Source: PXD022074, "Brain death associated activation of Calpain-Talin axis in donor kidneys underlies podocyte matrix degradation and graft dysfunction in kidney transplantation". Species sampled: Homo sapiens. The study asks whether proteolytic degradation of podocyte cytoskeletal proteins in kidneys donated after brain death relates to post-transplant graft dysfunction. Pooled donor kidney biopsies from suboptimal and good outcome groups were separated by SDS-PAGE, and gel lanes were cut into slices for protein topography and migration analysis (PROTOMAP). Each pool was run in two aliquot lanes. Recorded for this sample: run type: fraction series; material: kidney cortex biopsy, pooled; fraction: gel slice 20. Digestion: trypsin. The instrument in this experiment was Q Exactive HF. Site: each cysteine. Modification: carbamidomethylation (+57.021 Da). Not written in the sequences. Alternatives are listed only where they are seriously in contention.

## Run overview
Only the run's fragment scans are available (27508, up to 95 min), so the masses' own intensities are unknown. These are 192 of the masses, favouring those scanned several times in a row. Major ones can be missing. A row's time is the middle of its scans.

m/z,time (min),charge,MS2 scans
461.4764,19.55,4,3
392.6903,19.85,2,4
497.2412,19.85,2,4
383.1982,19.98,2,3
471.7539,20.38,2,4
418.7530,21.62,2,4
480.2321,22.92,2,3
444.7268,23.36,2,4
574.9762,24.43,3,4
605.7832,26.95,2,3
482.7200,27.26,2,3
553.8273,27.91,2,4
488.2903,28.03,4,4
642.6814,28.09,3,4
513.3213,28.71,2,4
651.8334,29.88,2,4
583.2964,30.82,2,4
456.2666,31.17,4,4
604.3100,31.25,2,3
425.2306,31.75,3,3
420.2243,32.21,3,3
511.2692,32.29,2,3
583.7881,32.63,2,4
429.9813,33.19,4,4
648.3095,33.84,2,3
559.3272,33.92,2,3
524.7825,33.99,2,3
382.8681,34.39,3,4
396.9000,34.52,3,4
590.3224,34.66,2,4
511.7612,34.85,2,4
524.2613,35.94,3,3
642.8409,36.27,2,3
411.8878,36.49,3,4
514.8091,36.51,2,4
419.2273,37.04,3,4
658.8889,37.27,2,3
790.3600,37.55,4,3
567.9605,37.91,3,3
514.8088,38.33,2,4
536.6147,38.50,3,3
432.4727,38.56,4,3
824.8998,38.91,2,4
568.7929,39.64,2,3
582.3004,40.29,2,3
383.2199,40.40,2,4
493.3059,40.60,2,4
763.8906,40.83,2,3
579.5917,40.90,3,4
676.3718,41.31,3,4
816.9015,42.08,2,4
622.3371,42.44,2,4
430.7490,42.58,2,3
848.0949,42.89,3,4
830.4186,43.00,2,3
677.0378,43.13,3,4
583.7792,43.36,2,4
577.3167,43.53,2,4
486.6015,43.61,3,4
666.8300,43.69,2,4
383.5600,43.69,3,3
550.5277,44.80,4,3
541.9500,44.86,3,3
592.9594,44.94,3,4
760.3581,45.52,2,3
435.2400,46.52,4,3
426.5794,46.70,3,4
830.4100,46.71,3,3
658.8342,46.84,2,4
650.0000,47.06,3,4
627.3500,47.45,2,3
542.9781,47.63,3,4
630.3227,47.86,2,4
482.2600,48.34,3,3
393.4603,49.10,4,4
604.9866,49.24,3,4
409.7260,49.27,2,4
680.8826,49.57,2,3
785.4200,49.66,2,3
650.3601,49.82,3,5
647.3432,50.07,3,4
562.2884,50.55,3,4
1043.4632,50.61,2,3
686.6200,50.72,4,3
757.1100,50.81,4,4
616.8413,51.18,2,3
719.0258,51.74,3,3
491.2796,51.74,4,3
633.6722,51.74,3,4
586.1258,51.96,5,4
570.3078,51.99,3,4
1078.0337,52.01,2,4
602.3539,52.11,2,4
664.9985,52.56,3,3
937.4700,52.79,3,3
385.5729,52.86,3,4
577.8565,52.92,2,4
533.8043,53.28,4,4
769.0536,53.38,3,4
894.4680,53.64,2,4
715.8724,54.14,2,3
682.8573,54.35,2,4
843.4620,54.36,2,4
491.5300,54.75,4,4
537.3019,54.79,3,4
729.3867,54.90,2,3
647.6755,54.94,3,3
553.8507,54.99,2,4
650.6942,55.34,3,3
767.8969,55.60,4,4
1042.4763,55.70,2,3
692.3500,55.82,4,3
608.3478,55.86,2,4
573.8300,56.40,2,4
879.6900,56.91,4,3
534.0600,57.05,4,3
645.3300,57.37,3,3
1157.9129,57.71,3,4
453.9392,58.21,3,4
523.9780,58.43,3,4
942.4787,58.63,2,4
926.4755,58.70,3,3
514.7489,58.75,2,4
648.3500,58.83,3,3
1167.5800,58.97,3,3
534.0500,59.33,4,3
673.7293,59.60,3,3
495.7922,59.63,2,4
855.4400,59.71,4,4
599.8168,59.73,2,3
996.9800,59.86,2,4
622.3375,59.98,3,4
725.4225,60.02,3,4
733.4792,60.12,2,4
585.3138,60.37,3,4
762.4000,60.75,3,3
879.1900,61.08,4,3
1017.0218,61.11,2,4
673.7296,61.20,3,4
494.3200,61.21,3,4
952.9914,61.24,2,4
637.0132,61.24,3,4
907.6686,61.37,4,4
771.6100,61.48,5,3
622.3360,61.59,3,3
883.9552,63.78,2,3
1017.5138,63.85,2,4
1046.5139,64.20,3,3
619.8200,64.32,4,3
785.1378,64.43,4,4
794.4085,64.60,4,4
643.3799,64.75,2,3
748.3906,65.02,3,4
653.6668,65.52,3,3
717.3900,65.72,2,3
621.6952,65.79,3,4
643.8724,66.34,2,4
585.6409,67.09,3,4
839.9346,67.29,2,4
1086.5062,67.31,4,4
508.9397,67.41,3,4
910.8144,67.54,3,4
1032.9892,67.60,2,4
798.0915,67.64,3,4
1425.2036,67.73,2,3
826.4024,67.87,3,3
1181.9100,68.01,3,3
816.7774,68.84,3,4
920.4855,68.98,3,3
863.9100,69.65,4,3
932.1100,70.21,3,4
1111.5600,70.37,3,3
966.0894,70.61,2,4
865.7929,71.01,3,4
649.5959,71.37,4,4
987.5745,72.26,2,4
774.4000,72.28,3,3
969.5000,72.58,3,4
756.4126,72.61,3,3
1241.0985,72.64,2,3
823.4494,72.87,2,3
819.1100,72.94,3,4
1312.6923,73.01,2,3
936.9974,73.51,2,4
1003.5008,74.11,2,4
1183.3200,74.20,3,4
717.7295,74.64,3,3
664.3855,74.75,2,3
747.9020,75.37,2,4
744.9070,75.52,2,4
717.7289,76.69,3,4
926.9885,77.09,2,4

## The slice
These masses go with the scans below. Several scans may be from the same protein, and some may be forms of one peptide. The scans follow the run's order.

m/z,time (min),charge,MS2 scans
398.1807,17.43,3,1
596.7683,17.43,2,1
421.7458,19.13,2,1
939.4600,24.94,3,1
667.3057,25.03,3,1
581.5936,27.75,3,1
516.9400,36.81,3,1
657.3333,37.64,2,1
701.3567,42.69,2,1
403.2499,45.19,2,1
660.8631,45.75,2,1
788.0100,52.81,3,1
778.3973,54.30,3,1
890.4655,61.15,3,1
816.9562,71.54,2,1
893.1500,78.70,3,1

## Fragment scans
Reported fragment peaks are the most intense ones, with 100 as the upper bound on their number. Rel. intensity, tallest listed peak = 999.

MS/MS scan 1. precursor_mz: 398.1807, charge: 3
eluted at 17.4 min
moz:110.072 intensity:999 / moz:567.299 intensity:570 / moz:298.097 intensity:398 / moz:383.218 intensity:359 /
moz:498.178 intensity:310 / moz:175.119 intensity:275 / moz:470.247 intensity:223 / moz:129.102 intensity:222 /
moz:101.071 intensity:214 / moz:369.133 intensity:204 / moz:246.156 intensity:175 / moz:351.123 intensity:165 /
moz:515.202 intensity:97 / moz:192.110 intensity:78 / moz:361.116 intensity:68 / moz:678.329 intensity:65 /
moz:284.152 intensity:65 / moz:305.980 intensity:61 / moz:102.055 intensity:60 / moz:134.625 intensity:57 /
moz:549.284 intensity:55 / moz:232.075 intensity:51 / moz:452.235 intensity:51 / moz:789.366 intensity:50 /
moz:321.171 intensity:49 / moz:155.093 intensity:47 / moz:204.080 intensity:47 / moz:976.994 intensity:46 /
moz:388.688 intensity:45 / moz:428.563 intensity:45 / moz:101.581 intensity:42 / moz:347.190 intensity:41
Proposed sequence: HCAEQPSHAR
Confidence: confident, 99%
Could also be: -
Source protein: UNC5C-like protein (UNC5CL, Q8IV45)
Identified fragments: immonium H at 110.072, y(5) at 567.299, b(2) at 298.097, y(3) at 383.218, b(4) at 498.178, y(1) at 175.119, y(4) at 470.247, immonium Q at 101.071, b(3) at 369.133, y(2) at 246.156, b(3)-H2O at 351.123, y(3)^2+ at 192.110, internal CAE at 361.116, y(6)-NH3 at 678.329, y(5)^2+ at 284.152, immonium E at 102.055, y(5)-H2O at 549.284, internal CA at 232.075, y(4)-H2O at 452.235, internal CA-CO at 204.080

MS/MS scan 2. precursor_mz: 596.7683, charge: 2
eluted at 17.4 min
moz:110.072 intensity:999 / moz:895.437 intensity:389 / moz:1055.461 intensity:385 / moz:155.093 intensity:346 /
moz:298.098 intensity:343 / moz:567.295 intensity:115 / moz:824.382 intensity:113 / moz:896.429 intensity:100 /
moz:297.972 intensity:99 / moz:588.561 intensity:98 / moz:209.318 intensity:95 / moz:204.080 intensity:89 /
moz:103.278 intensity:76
Proposed sequence: HCAEQPSHAR
Confidence: probable, 90%
Could also be: -
Source protein: UNC5C-like protein (UNC5CL, Q8IV45)
Identified fragments: immonium H at 110.072, y(8) at 895.437, y(9) at 1055.461, b(2) at 298.098, y(5) at 567.295

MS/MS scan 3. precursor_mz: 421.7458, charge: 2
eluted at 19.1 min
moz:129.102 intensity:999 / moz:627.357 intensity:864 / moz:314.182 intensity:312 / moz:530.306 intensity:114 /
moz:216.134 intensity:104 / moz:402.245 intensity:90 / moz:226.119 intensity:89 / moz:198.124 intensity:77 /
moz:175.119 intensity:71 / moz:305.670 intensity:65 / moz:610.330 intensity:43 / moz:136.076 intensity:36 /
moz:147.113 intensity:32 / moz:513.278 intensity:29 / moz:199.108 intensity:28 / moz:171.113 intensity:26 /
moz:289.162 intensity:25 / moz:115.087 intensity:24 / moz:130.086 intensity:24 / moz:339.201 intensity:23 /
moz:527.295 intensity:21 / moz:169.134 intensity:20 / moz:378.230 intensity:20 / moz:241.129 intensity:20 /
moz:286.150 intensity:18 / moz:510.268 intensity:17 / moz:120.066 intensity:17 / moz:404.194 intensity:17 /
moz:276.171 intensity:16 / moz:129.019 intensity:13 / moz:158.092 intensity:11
Proposed sequence: SKPQLNR
Confidence: confident, 99%
Could also be: -
Source protein: Large ribosomal subunit protein mL66 (MRPS18A, Q9NVS2)
Identified fragments: y(5) at 627.357, y(5)^2+ at 314.182, y(4) at 530.306, b(2) at 216.134, y(3) at 402.245, internal PQ at 226.119, b(2)-H2O at 198.124, y(1) at 175.119, y(5)-NH3^2+ at 305.670, y(5)-NH3 at 610.330, y(4)-NH3 at 513.278, b(2)-NH3 at 199.108, y(2) at 289.162, internal PQL at 339.201, y(6)^2+ at 378.230, y(1)-NH3 at 158.092

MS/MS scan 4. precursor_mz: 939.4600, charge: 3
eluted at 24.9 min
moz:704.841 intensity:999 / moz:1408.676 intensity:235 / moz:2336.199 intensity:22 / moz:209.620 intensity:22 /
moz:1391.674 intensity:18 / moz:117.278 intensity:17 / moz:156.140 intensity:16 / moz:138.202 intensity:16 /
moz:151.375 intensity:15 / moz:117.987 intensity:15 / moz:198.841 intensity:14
Proposed sequence: no peptide assigned

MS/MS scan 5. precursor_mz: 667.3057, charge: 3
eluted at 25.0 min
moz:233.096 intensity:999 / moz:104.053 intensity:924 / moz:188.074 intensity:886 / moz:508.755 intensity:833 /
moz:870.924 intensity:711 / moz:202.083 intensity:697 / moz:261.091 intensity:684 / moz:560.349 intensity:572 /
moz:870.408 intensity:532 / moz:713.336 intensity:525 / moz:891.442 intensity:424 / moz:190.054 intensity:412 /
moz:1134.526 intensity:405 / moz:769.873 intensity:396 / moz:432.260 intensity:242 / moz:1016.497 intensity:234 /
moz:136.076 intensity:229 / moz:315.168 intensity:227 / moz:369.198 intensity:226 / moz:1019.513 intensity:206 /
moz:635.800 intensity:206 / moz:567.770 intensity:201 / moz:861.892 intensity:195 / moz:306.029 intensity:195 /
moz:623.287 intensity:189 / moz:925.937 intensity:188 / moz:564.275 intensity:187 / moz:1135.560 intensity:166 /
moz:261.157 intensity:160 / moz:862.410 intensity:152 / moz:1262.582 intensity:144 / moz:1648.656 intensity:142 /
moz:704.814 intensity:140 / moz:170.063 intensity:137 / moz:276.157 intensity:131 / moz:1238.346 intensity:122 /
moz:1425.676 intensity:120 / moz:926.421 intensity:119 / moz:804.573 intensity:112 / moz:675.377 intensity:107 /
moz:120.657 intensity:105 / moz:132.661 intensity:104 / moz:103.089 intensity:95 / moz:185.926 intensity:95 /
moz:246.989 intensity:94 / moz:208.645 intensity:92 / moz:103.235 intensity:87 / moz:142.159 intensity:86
Proposed sequence: MESNLYQDQSEDKREK
Confidence: confident, 99%
Could also be: -
Source protein: Small integral membrane protein 24 (SMIM24, O75264)
Identified fragments: a(2) at 233.096, immonium M at 104.053, internal SN at 202.083, b(2) at 261.091, y(4) at 560.349, y(14)^2+ at 870.408, y(11)^2+ at 713.336, y(7) at 891.442, y(9) at 1134.526, y(12)^2+ at 769.873, y(3) at 432.260, immonium Y at 136.076, internal SNL at 315.168, y(8) at 1019.513, y(9)^2+ at 567.770, y(14)-NH3^2+ at 861.892, y(10)-NH3^2+ at 623.287, y(15)-H2O^2+ at 925.937, y(10) at 1262.582, y(11)-NH3^2+ at 704.814, y(2) at 276.157, y(11) at 1425.676, y(15)-NH3^2+ at 926.421, y(5) at 675.377

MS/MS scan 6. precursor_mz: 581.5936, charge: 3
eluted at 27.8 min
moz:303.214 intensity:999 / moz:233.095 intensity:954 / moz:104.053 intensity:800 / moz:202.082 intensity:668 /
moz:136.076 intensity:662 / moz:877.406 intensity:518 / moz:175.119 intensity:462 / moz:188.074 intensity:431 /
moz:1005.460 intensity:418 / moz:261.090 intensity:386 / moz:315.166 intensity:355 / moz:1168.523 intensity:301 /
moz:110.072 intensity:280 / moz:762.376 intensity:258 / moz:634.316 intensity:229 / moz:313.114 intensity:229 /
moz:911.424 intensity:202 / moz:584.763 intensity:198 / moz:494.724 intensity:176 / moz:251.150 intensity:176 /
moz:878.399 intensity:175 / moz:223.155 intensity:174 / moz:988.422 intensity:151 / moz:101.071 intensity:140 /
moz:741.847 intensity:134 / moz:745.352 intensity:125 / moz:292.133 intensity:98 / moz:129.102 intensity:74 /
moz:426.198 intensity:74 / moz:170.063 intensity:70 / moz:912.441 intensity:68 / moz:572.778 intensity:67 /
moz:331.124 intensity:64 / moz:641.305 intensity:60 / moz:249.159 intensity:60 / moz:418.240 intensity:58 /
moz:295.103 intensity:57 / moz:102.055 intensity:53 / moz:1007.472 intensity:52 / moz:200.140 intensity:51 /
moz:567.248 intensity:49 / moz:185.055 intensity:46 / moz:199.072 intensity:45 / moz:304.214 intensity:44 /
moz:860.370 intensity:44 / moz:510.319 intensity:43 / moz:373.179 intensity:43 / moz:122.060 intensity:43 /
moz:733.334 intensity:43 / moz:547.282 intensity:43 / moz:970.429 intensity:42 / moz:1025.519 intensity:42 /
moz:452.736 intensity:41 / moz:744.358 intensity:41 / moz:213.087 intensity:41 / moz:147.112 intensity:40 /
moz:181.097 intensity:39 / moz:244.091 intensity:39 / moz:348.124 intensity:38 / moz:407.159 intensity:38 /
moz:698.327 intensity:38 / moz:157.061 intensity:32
Relative to scan 5, this peptide measures about 257.14 Da lighter. Shared peaks include scan 5's b(2). Shifted by that mass: that scan's y(3) to 175.119 (y(1) here), y(4) to 303.214 (y(2) here), y(5) to 418.240 (y(3) here), y(7) to 634.316 (y(5) here), y(8) to 762.376 (y(6) here).
Proposed sequence: MESNLYQDQSEDKR
Confidence: confident, 99%
Could also be: -
Source protein: Small integral membrane protein 24 (SMIM24, O75264)
Identified fragments: y(2) at 303.214, a(2) at 233.095, immonium M at 104.053, internal SN at 202.082, immonium Y at 136.076, y(7) at 877.406, y(1) at 175.119, y(8) at 1005.460, b(2) at 261.090, internal SNL at 315.166, y(9) at 1168.523, y(6) at 762.376, y(5) at 634.316, internal ESN-H2O at 313.114, y(9)^2+ at 584.763, y(8)-NH3^2+ at 494.724, y(8)-NH3 at 988.422, immonium Q at 101.071, y(12)^2+ at 741.847, y(6)-NH3 at 745.352, internal ESN at 331.124, y(10)^2+ at 641.305, y(3) at 418.240, immonium E at 102.055, y(7)-NH3 at 860.370, y(6)-NH3^2+ at 373.179, y(12)-NH3^2+ at 733.334, y(4) at 547.282, y(6)-H2O at 744.358, internal QD at 244.091, b(3) at 348.124, internal YQD at 407.159, y(11)^2+ at 698.327

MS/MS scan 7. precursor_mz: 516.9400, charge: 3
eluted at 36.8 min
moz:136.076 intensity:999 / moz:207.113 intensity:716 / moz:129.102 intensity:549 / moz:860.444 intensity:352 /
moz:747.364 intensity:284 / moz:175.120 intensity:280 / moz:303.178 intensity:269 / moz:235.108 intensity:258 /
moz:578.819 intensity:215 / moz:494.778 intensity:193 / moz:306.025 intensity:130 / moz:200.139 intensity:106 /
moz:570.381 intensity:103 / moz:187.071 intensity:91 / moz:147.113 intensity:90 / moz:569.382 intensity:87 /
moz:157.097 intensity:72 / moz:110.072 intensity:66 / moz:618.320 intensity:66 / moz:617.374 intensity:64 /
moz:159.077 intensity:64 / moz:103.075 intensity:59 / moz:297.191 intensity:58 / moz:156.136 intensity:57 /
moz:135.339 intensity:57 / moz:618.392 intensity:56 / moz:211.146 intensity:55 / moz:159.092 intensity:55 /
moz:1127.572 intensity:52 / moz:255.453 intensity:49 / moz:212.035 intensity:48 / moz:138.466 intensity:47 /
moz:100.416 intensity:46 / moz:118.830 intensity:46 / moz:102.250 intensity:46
Proposed sequence: AYASPAKLESIDGAR
Confidence: confident, 99%
Could also be: -
Source protein: Glutamine amidotransferase-like class 1 domain-containing protein 1 (GATD1, Q8NB37)
Identified fragments: immonium Y at 136.076, a(2) at 207.113, y(8) at 860.444, y(7) at 747.364, y(1) at 175.120, y(3) at 303.178, b(2) at 235.108, y(11)^2+ at 578.819, y(9)^2+ at 494.778, internal AK at 200.139, y(6) at 618.320, internal AS at 159.077, internal PAK at 297.191

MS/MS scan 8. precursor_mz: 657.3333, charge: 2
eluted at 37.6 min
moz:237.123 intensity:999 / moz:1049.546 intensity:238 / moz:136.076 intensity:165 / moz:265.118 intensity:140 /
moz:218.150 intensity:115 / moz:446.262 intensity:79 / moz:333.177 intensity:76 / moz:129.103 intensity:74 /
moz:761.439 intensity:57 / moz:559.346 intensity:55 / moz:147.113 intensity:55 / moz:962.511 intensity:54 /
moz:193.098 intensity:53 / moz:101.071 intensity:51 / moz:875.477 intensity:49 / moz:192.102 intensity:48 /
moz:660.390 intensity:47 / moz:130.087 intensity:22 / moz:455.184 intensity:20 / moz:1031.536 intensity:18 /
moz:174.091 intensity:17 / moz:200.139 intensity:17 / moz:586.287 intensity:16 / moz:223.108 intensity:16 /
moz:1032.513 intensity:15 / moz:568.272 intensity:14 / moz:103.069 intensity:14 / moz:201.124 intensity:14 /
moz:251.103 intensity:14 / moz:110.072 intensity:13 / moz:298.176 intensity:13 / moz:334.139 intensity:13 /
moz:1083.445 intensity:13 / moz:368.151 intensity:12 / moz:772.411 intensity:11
Proposed sequence: TYSSNTTLLDAK
Confidence: confident, 99%
Could also be: -
Source protein: UNC5C-like protein (UNC5CL, Q8IV45)
Identified fragments: a(2) at 237.123, y(10) at 1049.546, immonium Y at 136.076, b(2) at 265.118, y(2) at 218.150, y(4) at 446.262, y(3) at 333.177, y(1)-H2O at 129.103, y(7) at 761.439, y(5) at 559.346, y(1) at 147.113, y(9) at 962.511, y(8) at 875.477, y(6) at 660.390, y(1)-NH3 at 130.087, y(10)-H2O at 1031.536, y(2)-H2O at 200.139, internal YS-CO at 223.108, y(10)-NH3 at 1032.513, y(2)-NH3 at 201.124, internal YS at 251.103, b(3)-H2O at 334.139

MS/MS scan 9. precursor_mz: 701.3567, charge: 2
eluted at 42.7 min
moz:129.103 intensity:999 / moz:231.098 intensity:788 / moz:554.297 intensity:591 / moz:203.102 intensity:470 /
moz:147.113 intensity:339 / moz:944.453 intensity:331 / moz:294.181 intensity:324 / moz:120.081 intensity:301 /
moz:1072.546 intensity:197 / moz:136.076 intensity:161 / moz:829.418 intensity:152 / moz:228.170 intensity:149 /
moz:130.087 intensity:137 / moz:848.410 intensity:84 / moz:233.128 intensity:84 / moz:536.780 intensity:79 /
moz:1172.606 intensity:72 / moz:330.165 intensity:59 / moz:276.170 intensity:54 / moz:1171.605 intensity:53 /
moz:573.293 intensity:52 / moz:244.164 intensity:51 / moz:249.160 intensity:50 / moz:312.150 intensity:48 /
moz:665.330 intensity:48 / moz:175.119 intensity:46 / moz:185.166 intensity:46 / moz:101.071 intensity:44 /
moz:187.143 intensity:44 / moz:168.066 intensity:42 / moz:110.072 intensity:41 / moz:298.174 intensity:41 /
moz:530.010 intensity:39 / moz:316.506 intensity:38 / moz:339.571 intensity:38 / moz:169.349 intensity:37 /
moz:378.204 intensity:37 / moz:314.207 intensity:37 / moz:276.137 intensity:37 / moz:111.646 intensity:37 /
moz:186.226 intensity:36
Proposed sequence: TEVKDFQPYFK
Confidence: confident, 99%
Could also be: -
Source protein: Peroxiredoxin-like 2A (PRXL2A, Q9BRX8)
Identified fragments: y(1)-H2O at 129.103, b(2) at 231.098, y(4) at 554.297, a(2) at 203.102, y(1) at 147.113, y(7) at 944.453, y(2) at 294.181, immonium F at 120.081, y(8) at 1072.546, immonium Y at 136.076, y(6) at 829.418, internal VK at 228.170, y(1)-NH3 at 130.087, b(7) at 848.410, y(8)^2+ at 536.780, y(9) iso1 at 1172.606, b(3) at 330.165, y(2)-H2O at 276.170, y(9) at 1171.605, b(5) at 573.293, b(3)-H2O at 312.150, y(5)-NH3 at 665.330, immonium Q at 101.071

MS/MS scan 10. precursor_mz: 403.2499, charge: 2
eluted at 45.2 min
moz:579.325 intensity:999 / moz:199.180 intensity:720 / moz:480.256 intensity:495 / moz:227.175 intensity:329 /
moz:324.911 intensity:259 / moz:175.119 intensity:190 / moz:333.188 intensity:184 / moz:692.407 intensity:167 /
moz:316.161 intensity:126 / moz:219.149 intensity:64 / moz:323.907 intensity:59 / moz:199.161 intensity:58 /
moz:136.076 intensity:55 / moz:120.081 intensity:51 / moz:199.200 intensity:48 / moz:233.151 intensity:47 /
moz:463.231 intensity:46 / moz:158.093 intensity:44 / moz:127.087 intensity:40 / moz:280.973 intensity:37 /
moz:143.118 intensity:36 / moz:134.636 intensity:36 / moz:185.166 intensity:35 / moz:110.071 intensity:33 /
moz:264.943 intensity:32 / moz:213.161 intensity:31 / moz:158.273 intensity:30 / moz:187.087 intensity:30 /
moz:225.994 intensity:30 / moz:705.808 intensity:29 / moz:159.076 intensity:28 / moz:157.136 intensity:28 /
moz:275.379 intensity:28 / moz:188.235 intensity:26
Proposed sequence: LLVFSAR
Confidence: confident, 99%
Could also be: -
Source protein: UNC5C-like protein (UNC5CL, Q8IV45)
Identified fragments: y(5) at 579.325, a(2) at 199.180, y(4) at 480.256, b(2) at 227.175, y(1) at 175.119, y(3) at 333.188, y(6) at 692.407, y(3)-NH3 at 316.161, immonium F at 120.081, y(4)-NH3 at 463.231, y(1)-NH3 at 158.093, internal LV-CO at 185.166, internal LV at 213.161, internal SA at 159.076

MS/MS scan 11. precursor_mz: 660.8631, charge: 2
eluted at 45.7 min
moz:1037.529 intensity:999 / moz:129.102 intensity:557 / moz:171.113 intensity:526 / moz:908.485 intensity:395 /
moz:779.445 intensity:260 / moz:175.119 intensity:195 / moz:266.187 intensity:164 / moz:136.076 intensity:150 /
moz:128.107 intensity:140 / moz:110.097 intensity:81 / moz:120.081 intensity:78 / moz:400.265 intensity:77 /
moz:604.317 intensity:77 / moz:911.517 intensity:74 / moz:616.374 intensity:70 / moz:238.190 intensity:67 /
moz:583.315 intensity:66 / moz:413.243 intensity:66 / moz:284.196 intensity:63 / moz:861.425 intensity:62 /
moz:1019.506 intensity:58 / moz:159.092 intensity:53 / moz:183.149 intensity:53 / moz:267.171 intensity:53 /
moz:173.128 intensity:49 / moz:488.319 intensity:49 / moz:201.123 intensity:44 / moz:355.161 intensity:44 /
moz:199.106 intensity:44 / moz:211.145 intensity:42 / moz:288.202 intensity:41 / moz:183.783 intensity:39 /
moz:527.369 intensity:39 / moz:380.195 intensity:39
Proposed sequence: (ac)-LKEEYQSLIR
Confidence: probable, 90%
Could also be: -
Source protein: Ubiquitin-fold modifier-conjugating enzyme 1 (UFC1, Q9Y3C8)
Identified fragments: y(8) at 1037.529, y(7) at 908.485, y(6) at 779.445, y(1) at 175.119, b(2)-H2O at 266.187, immonium Y at 136.076, a(1) at 128.107, y(5) at 616.374, y(9)^2+ at 583.315, b(3) at 413.243, b(2) at 284.196, y(8)-H2O at 1019.506, b(2)-NH3 at 267.171, internal SL-CO at 173.128, y(4) at 488.319, internal SL at 201.123, y(2) at 288.202

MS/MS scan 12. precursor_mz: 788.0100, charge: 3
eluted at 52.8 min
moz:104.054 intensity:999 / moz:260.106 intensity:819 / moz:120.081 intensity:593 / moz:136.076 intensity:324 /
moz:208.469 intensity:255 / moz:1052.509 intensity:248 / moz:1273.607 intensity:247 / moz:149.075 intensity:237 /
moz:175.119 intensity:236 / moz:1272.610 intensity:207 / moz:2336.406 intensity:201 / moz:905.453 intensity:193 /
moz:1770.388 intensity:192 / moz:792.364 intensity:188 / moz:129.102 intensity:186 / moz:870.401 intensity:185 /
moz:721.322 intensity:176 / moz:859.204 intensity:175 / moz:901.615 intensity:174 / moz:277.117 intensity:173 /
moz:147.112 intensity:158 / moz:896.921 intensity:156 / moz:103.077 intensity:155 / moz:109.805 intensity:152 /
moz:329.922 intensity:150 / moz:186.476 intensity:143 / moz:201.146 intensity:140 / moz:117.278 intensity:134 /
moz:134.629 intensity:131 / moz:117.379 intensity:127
Proposed sequence: MQFESSSYEGYFLACEKER selected as M+1
Confidence: probable, 90%
Could also be: -
Source protein: Interleukin-18 (IL18, Q14116)
Identified fragments: immonium M at 104.054, b(2) at 260.106, immonium F at 120.081, immonium Y at 136.076, y(8) at 1052.509, y(10) iso1 at 1273.607, y(1) at 175.119, y(10) at 1272.610, y(7) at 905.453, y(6) at 792.364, y(5) at 721.322, internal FE at 277.117

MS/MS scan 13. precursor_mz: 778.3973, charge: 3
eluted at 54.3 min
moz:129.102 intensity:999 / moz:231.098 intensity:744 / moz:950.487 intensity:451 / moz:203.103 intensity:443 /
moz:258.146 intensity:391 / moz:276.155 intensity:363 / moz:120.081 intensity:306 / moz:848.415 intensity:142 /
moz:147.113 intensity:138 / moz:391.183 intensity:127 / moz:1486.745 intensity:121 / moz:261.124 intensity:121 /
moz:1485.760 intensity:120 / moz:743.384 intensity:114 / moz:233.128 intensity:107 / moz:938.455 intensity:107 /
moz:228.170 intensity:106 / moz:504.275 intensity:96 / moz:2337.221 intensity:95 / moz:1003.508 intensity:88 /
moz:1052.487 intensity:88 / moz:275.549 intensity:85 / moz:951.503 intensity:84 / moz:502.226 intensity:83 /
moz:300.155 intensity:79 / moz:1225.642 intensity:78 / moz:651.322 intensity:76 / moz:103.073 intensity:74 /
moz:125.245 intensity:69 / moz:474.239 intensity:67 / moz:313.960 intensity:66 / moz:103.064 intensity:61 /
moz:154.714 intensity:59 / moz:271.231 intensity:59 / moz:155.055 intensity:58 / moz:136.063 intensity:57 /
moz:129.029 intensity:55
Relative to scan 9, the neutral mass is about 931.47 Da heavier. The peaks in common include that scan's b(2), b(7) and y(1). Shifted by that mass: that scan's y(2) to 1225.642 (y(10) here), y(4) to 1485.760 (y(12) here).
Proposed sequence: TEVKDFQPYFKGEIFLDEK
Confidence: confident, 99%
Could also be: -
Source protein: Peroxiredoxin-like 2A (PRXL2A, Q9BRX8)
Identified fragments: y(1)-H2O at 129.102, b(2) at 231.098, y(8) at 950.487, a(2) at 203.103, y(2)-H2O at 258.146, y(2) at 276.155, immonium F at 120.081, b(7) at 848.415, y(1) at 147.113, y(3) at 391.183, internal PY at 261.124, y(12) at 1485.760, y(12)^2+ at 743.384, internal PY-CO at 233.128, y(15)^2+ at 938.455, internal VK at 228.170, internal GEI at 300.155, y(10) at 1225.642

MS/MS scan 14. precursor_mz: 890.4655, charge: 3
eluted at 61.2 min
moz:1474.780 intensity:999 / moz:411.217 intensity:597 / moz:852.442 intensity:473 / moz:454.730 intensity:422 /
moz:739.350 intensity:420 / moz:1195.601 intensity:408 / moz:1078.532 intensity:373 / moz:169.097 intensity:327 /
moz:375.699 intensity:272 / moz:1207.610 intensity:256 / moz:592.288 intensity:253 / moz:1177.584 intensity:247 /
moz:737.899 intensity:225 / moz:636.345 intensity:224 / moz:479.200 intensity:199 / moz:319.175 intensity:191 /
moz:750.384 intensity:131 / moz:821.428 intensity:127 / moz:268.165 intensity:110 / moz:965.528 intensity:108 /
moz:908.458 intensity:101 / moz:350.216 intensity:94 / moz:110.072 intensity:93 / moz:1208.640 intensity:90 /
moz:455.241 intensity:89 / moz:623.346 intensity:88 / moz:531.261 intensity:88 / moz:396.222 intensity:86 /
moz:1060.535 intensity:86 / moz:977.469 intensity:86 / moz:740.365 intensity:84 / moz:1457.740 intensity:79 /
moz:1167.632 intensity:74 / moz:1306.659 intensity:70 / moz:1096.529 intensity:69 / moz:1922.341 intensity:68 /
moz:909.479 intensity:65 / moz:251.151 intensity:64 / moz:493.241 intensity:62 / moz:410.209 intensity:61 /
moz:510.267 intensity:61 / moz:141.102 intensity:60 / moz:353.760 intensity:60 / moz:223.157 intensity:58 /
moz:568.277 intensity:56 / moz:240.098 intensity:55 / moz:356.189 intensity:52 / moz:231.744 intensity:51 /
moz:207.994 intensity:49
Proposed sequence: HLVTGQNASSTVPAVQNLLFLCGSR
Confidence: confident, 99%
Could also be: -
Source protein: Glutamine amidotransferase-like class 1 domain-containing protein 1 (GATD1, Q8NB37)
Identified fragments: y(13) at 1474.780, b(8)^2+ at 411.217, y(7) at 852.442, b(9)^2+ at 454.730, y(6) at 739.350, b(12) at 1195.601, b(11)-H2O at 1078.532, internal PA at 169.097, b(7)^2+ at 375.699, y(10) at 1207.610, y(5) at 592.288, b(12)-H2O at 1177.584, y(13)^2+ at 737.899, b(6) at 636.345, y(4) at 479.200, y(3) at 319.175, b(7) at 750.384, b(8) at 821.428, internal VPA at 268.165, y(8) at 965.528, b(9) at 908.458, b(3) at 350.216, immonium H at 110.072, internal PAVQNL at 623.346, internal PAVQ at 396.222, b(10)-H2O at 977.469, y(13)-NH3 at 1457.740, b(11) at 1096.529, b(18)^2+ at 909.479, b(2) at 251.151, internal PAVQN at 510.267, internal PA-CO at 141.102, a(2) at 223.157

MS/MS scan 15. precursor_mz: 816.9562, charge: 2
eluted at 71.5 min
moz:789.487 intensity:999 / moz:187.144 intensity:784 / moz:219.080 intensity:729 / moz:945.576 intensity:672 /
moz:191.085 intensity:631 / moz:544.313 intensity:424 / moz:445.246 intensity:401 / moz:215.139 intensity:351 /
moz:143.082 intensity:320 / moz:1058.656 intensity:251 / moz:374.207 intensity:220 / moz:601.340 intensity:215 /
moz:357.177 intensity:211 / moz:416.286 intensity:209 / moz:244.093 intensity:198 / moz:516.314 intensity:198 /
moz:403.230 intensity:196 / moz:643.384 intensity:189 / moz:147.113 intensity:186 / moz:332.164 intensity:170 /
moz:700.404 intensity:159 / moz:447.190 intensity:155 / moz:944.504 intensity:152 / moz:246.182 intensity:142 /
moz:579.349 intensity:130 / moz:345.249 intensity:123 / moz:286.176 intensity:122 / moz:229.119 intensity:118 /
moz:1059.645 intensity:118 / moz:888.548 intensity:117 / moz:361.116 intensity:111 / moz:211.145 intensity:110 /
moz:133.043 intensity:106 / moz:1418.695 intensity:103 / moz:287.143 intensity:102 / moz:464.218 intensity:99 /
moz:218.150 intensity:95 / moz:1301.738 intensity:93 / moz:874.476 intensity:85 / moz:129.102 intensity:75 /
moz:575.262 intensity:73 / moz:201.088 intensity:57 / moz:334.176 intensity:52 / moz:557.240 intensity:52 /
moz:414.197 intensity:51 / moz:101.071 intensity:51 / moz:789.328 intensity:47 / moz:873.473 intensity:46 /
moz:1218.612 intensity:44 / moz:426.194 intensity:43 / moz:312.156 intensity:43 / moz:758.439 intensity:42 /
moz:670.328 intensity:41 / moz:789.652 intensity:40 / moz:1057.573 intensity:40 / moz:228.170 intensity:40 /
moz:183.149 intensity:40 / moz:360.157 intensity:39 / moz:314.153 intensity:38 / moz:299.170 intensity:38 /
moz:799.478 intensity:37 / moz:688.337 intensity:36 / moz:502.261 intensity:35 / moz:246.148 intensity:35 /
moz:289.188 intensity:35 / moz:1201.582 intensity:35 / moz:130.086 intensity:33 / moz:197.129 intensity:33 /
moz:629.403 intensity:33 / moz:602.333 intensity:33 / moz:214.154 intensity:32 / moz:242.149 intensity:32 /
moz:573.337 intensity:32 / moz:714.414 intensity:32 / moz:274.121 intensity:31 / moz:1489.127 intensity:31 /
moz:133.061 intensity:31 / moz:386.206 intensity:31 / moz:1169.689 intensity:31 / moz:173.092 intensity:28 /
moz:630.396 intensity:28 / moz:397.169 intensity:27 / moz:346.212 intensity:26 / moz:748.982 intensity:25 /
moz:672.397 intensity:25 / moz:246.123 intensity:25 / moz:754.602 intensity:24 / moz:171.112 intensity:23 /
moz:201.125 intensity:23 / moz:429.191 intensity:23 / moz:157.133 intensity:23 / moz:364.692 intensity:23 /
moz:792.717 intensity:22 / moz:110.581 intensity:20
Proposed sequence: SMLDQLGVPLYAVVK
Confidence: confident, 99%
Could also be: -
Source protein: Peroxiredoxin-like 2A (PRXL2A, Q9BRX8)
Identified fragments: y(7) at 789.487, b(2) at 219.080, y(9) at 945.576, a(2) at 191.085, internal PLYAV at 544.313, internal PLYA at 445.246, y(10) at 1058.656, internal PLY at 374.207, internal LDQ at 357.177, y(4) at 416.286, internal DQ at 244.093, internal PLYAVV at 643.384, y(1) at 147.113, b(3) at 332.164, b(4) at 447.190, y(2) at 246.182, y(5) at 579.349, y(3) at 345.249, internal LD at 229.119, y(8) at 888.548, internal PL at 211.145, y(12) at 1301.738, y(1)-H2O at 129.102, internal YAV at 334.176, b(5)-H2O at 557.240, internal DQLG at 414.197, immonium Q at 101.071, b(6)-H2O at 670.328, y(2)-H2O at 228.170, internal PL-CO at 183.149, internal MLD at 360.157, b(3)-H2O at 314.153, internal QLG at 299.170, b(6) at 688.337, y(1)-NH3 at 130.086, internal VP at 197.129, internal QL-CO at 214.154, internal QL at 242.149, y(11)-NH3 at 1169.689, internal LG at 171.112, internal LD-CO at 201.125
Apparently also in the isolation window: TIAECLADELINAAK/2 at m/z 816.42, with b(2) at 215.139, y(2) at 218.150, b(3) at 286.176, y(3) at 289.188, y(4) at 403.230, y(5) at 516.314, y(7) at 758.439, y(9) at 944.504

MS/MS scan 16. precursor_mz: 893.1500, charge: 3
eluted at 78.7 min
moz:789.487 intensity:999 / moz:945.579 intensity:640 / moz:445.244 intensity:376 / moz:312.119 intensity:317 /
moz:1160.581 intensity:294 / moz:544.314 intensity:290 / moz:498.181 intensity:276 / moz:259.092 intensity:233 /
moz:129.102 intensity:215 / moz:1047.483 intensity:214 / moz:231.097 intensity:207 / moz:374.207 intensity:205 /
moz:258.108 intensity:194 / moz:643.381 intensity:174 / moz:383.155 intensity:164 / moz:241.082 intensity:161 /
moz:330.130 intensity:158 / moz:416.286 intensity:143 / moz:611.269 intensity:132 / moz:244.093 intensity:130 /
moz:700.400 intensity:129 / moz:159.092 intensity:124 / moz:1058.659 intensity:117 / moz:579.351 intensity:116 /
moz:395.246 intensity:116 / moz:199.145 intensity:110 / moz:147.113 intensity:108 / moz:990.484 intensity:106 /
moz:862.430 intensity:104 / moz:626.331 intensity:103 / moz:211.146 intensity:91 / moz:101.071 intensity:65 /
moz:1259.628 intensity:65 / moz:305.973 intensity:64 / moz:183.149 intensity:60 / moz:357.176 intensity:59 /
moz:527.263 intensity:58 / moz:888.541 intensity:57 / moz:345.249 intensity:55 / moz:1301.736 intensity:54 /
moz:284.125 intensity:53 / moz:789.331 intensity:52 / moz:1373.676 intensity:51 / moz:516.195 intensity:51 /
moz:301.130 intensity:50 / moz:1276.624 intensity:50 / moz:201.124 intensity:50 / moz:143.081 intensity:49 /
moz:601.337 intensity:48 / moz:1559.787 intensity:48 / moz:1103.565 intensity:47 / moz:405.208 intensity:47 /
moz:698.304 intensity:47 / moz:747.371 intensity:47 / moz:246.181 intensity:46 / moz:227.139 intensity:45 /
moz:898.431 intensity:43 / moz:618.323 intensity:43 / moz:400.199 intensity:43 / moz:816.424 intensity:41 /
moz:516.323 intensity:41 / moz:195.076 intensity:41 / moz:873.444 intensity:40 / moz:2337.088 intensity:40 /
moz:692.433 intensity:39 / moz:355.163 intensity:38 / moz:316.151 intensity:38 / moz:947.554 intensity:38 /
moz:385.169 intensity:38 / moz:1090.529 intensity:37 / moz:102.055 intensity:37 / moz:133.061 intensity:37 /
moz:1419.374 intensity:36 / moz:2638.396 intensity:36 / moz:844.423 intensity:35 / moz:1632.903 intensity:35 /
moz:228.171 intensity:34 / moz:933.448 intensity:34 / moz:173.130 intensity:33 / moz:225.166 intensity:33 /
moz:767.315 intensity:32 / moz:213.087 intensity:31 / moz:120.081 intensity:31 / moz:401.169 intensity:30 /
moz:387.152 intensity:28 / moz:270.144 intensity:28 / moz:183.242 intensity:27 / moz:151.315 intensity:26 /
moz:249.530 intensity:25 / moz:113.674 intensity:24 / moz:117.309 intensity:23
Proposed sequence: EEAADLSSLKSMLDQLGVPLYAVVK selected as M+1
Confidence: confident, 99%
Could also be: -
Source protein: Peroxiredoxin-like 2A (PRXL2A, Q9BRX8)
Identified fragments: y(7) at 789.487, y(9) at 945.579, internal PLYA at 445.244, b(3)-H2O at 312.119, internal PLYAV at 544.314, b(5)-H2O at 498.181, b(2) at 259.092, y(1)-H2O at 129.102, a(2) at 231.097, internal PLY at 374.207, internal AAD at 258.108, internal PLYAVV at 643.381, b(4)-H2O at 383.155, b(2)-H2O at 241.082, b(3) at 330.130, y(4) at 416.286, b(6)-H2O at 611.269, internal DQ at 244.093, y(10) at 1058.659, y(5) at 579.351, y(7)^2+ at 395.246, internal VV at 199.145, y(1) at 147.113, internal PL at 211.146, immonium Q at 101.071, internal PL-CO at 183.149, internal LDQ at 357.176, y(3) at 345.249, y(12) at 1301.736, b(5) at 516.195, internal LS at 201.124, internal AA at 143.081, b(7)-H2O at 698.304, y(2) at 246.181, y(6) at 692.433, internal DLS at 316.151, a(1) at 102.055, y(15) at 1632.903, y(2)-H2O at 228.171, y(3)^2+ at 173.130, b(4) at 401.169, internal EAAD at 387.152

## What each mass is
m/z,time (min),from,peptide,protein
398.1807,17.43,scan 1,HCAEQPSHAR,UNC5CL
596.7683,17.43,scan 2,HCAEQPSHAR,UNC5CL
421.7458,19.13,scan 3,SKPQLNR,MRPS18A
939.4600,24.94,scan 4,unknown,-
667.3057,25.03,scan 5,MESNLYQDQSEDKREK,SMIM24
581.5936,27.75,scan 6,MESNLYQDQSEDKR,SMIM24
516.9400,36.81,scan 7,AYASPAKLESIDGAR,GATD1
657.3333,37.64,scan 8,TYSSNTTLLDAK,UNC5CL
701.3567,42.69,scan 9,TEVKDFQPYFK,PRXL2A
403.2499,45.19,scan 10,LLVFSAR,UNC5CL
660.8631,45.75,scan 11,(ac)-LKEEYQSLIR,UFC1
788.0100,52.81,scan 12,MQFESSSYEGYFLACEKER selected as M+1,IL18
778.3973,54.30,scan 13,TEVKDFQPYFKGEIFLDEK,PRXL2A
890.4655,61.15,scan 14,HLVTGQNASSTVPAVQNLLFLCGSR,GATD1
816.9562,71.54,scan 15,SMLDQLGVPLYAVVK,PRXL2A
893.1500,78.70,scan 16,EEAADLSSLKSMLDQLGVPLYAVVK selected as M+1,PRXL2A

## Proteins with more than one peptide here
- Scans 1, 2, 8 and 10: 3 peptides of UNC5C-like protein (UNC5CL, Q8IV45). These scans cover residues 100-106 and 183-204 of its 518 residues.
- Scans 5 and 6: 2 peptides of Small integral membrane protein 24 (SMIM24, O75264). These scans cover residues 71-86 of its 130 residues.
- Scans 7 and 14: 2 peptides of Glutamine amidotransferase-like class 1 domain-containing protein 1 (GATD1, Q8NB37). These scans cover residues 71-85 and 195-219 of its 220 residues.
- Scans 9, 13, 15 and 16: 4 peptides of Peroxiredoxin-like 2A (PRXL2A, Q9BRX8). These scans cover residues 90-114 and 119-137 of its 229 residues.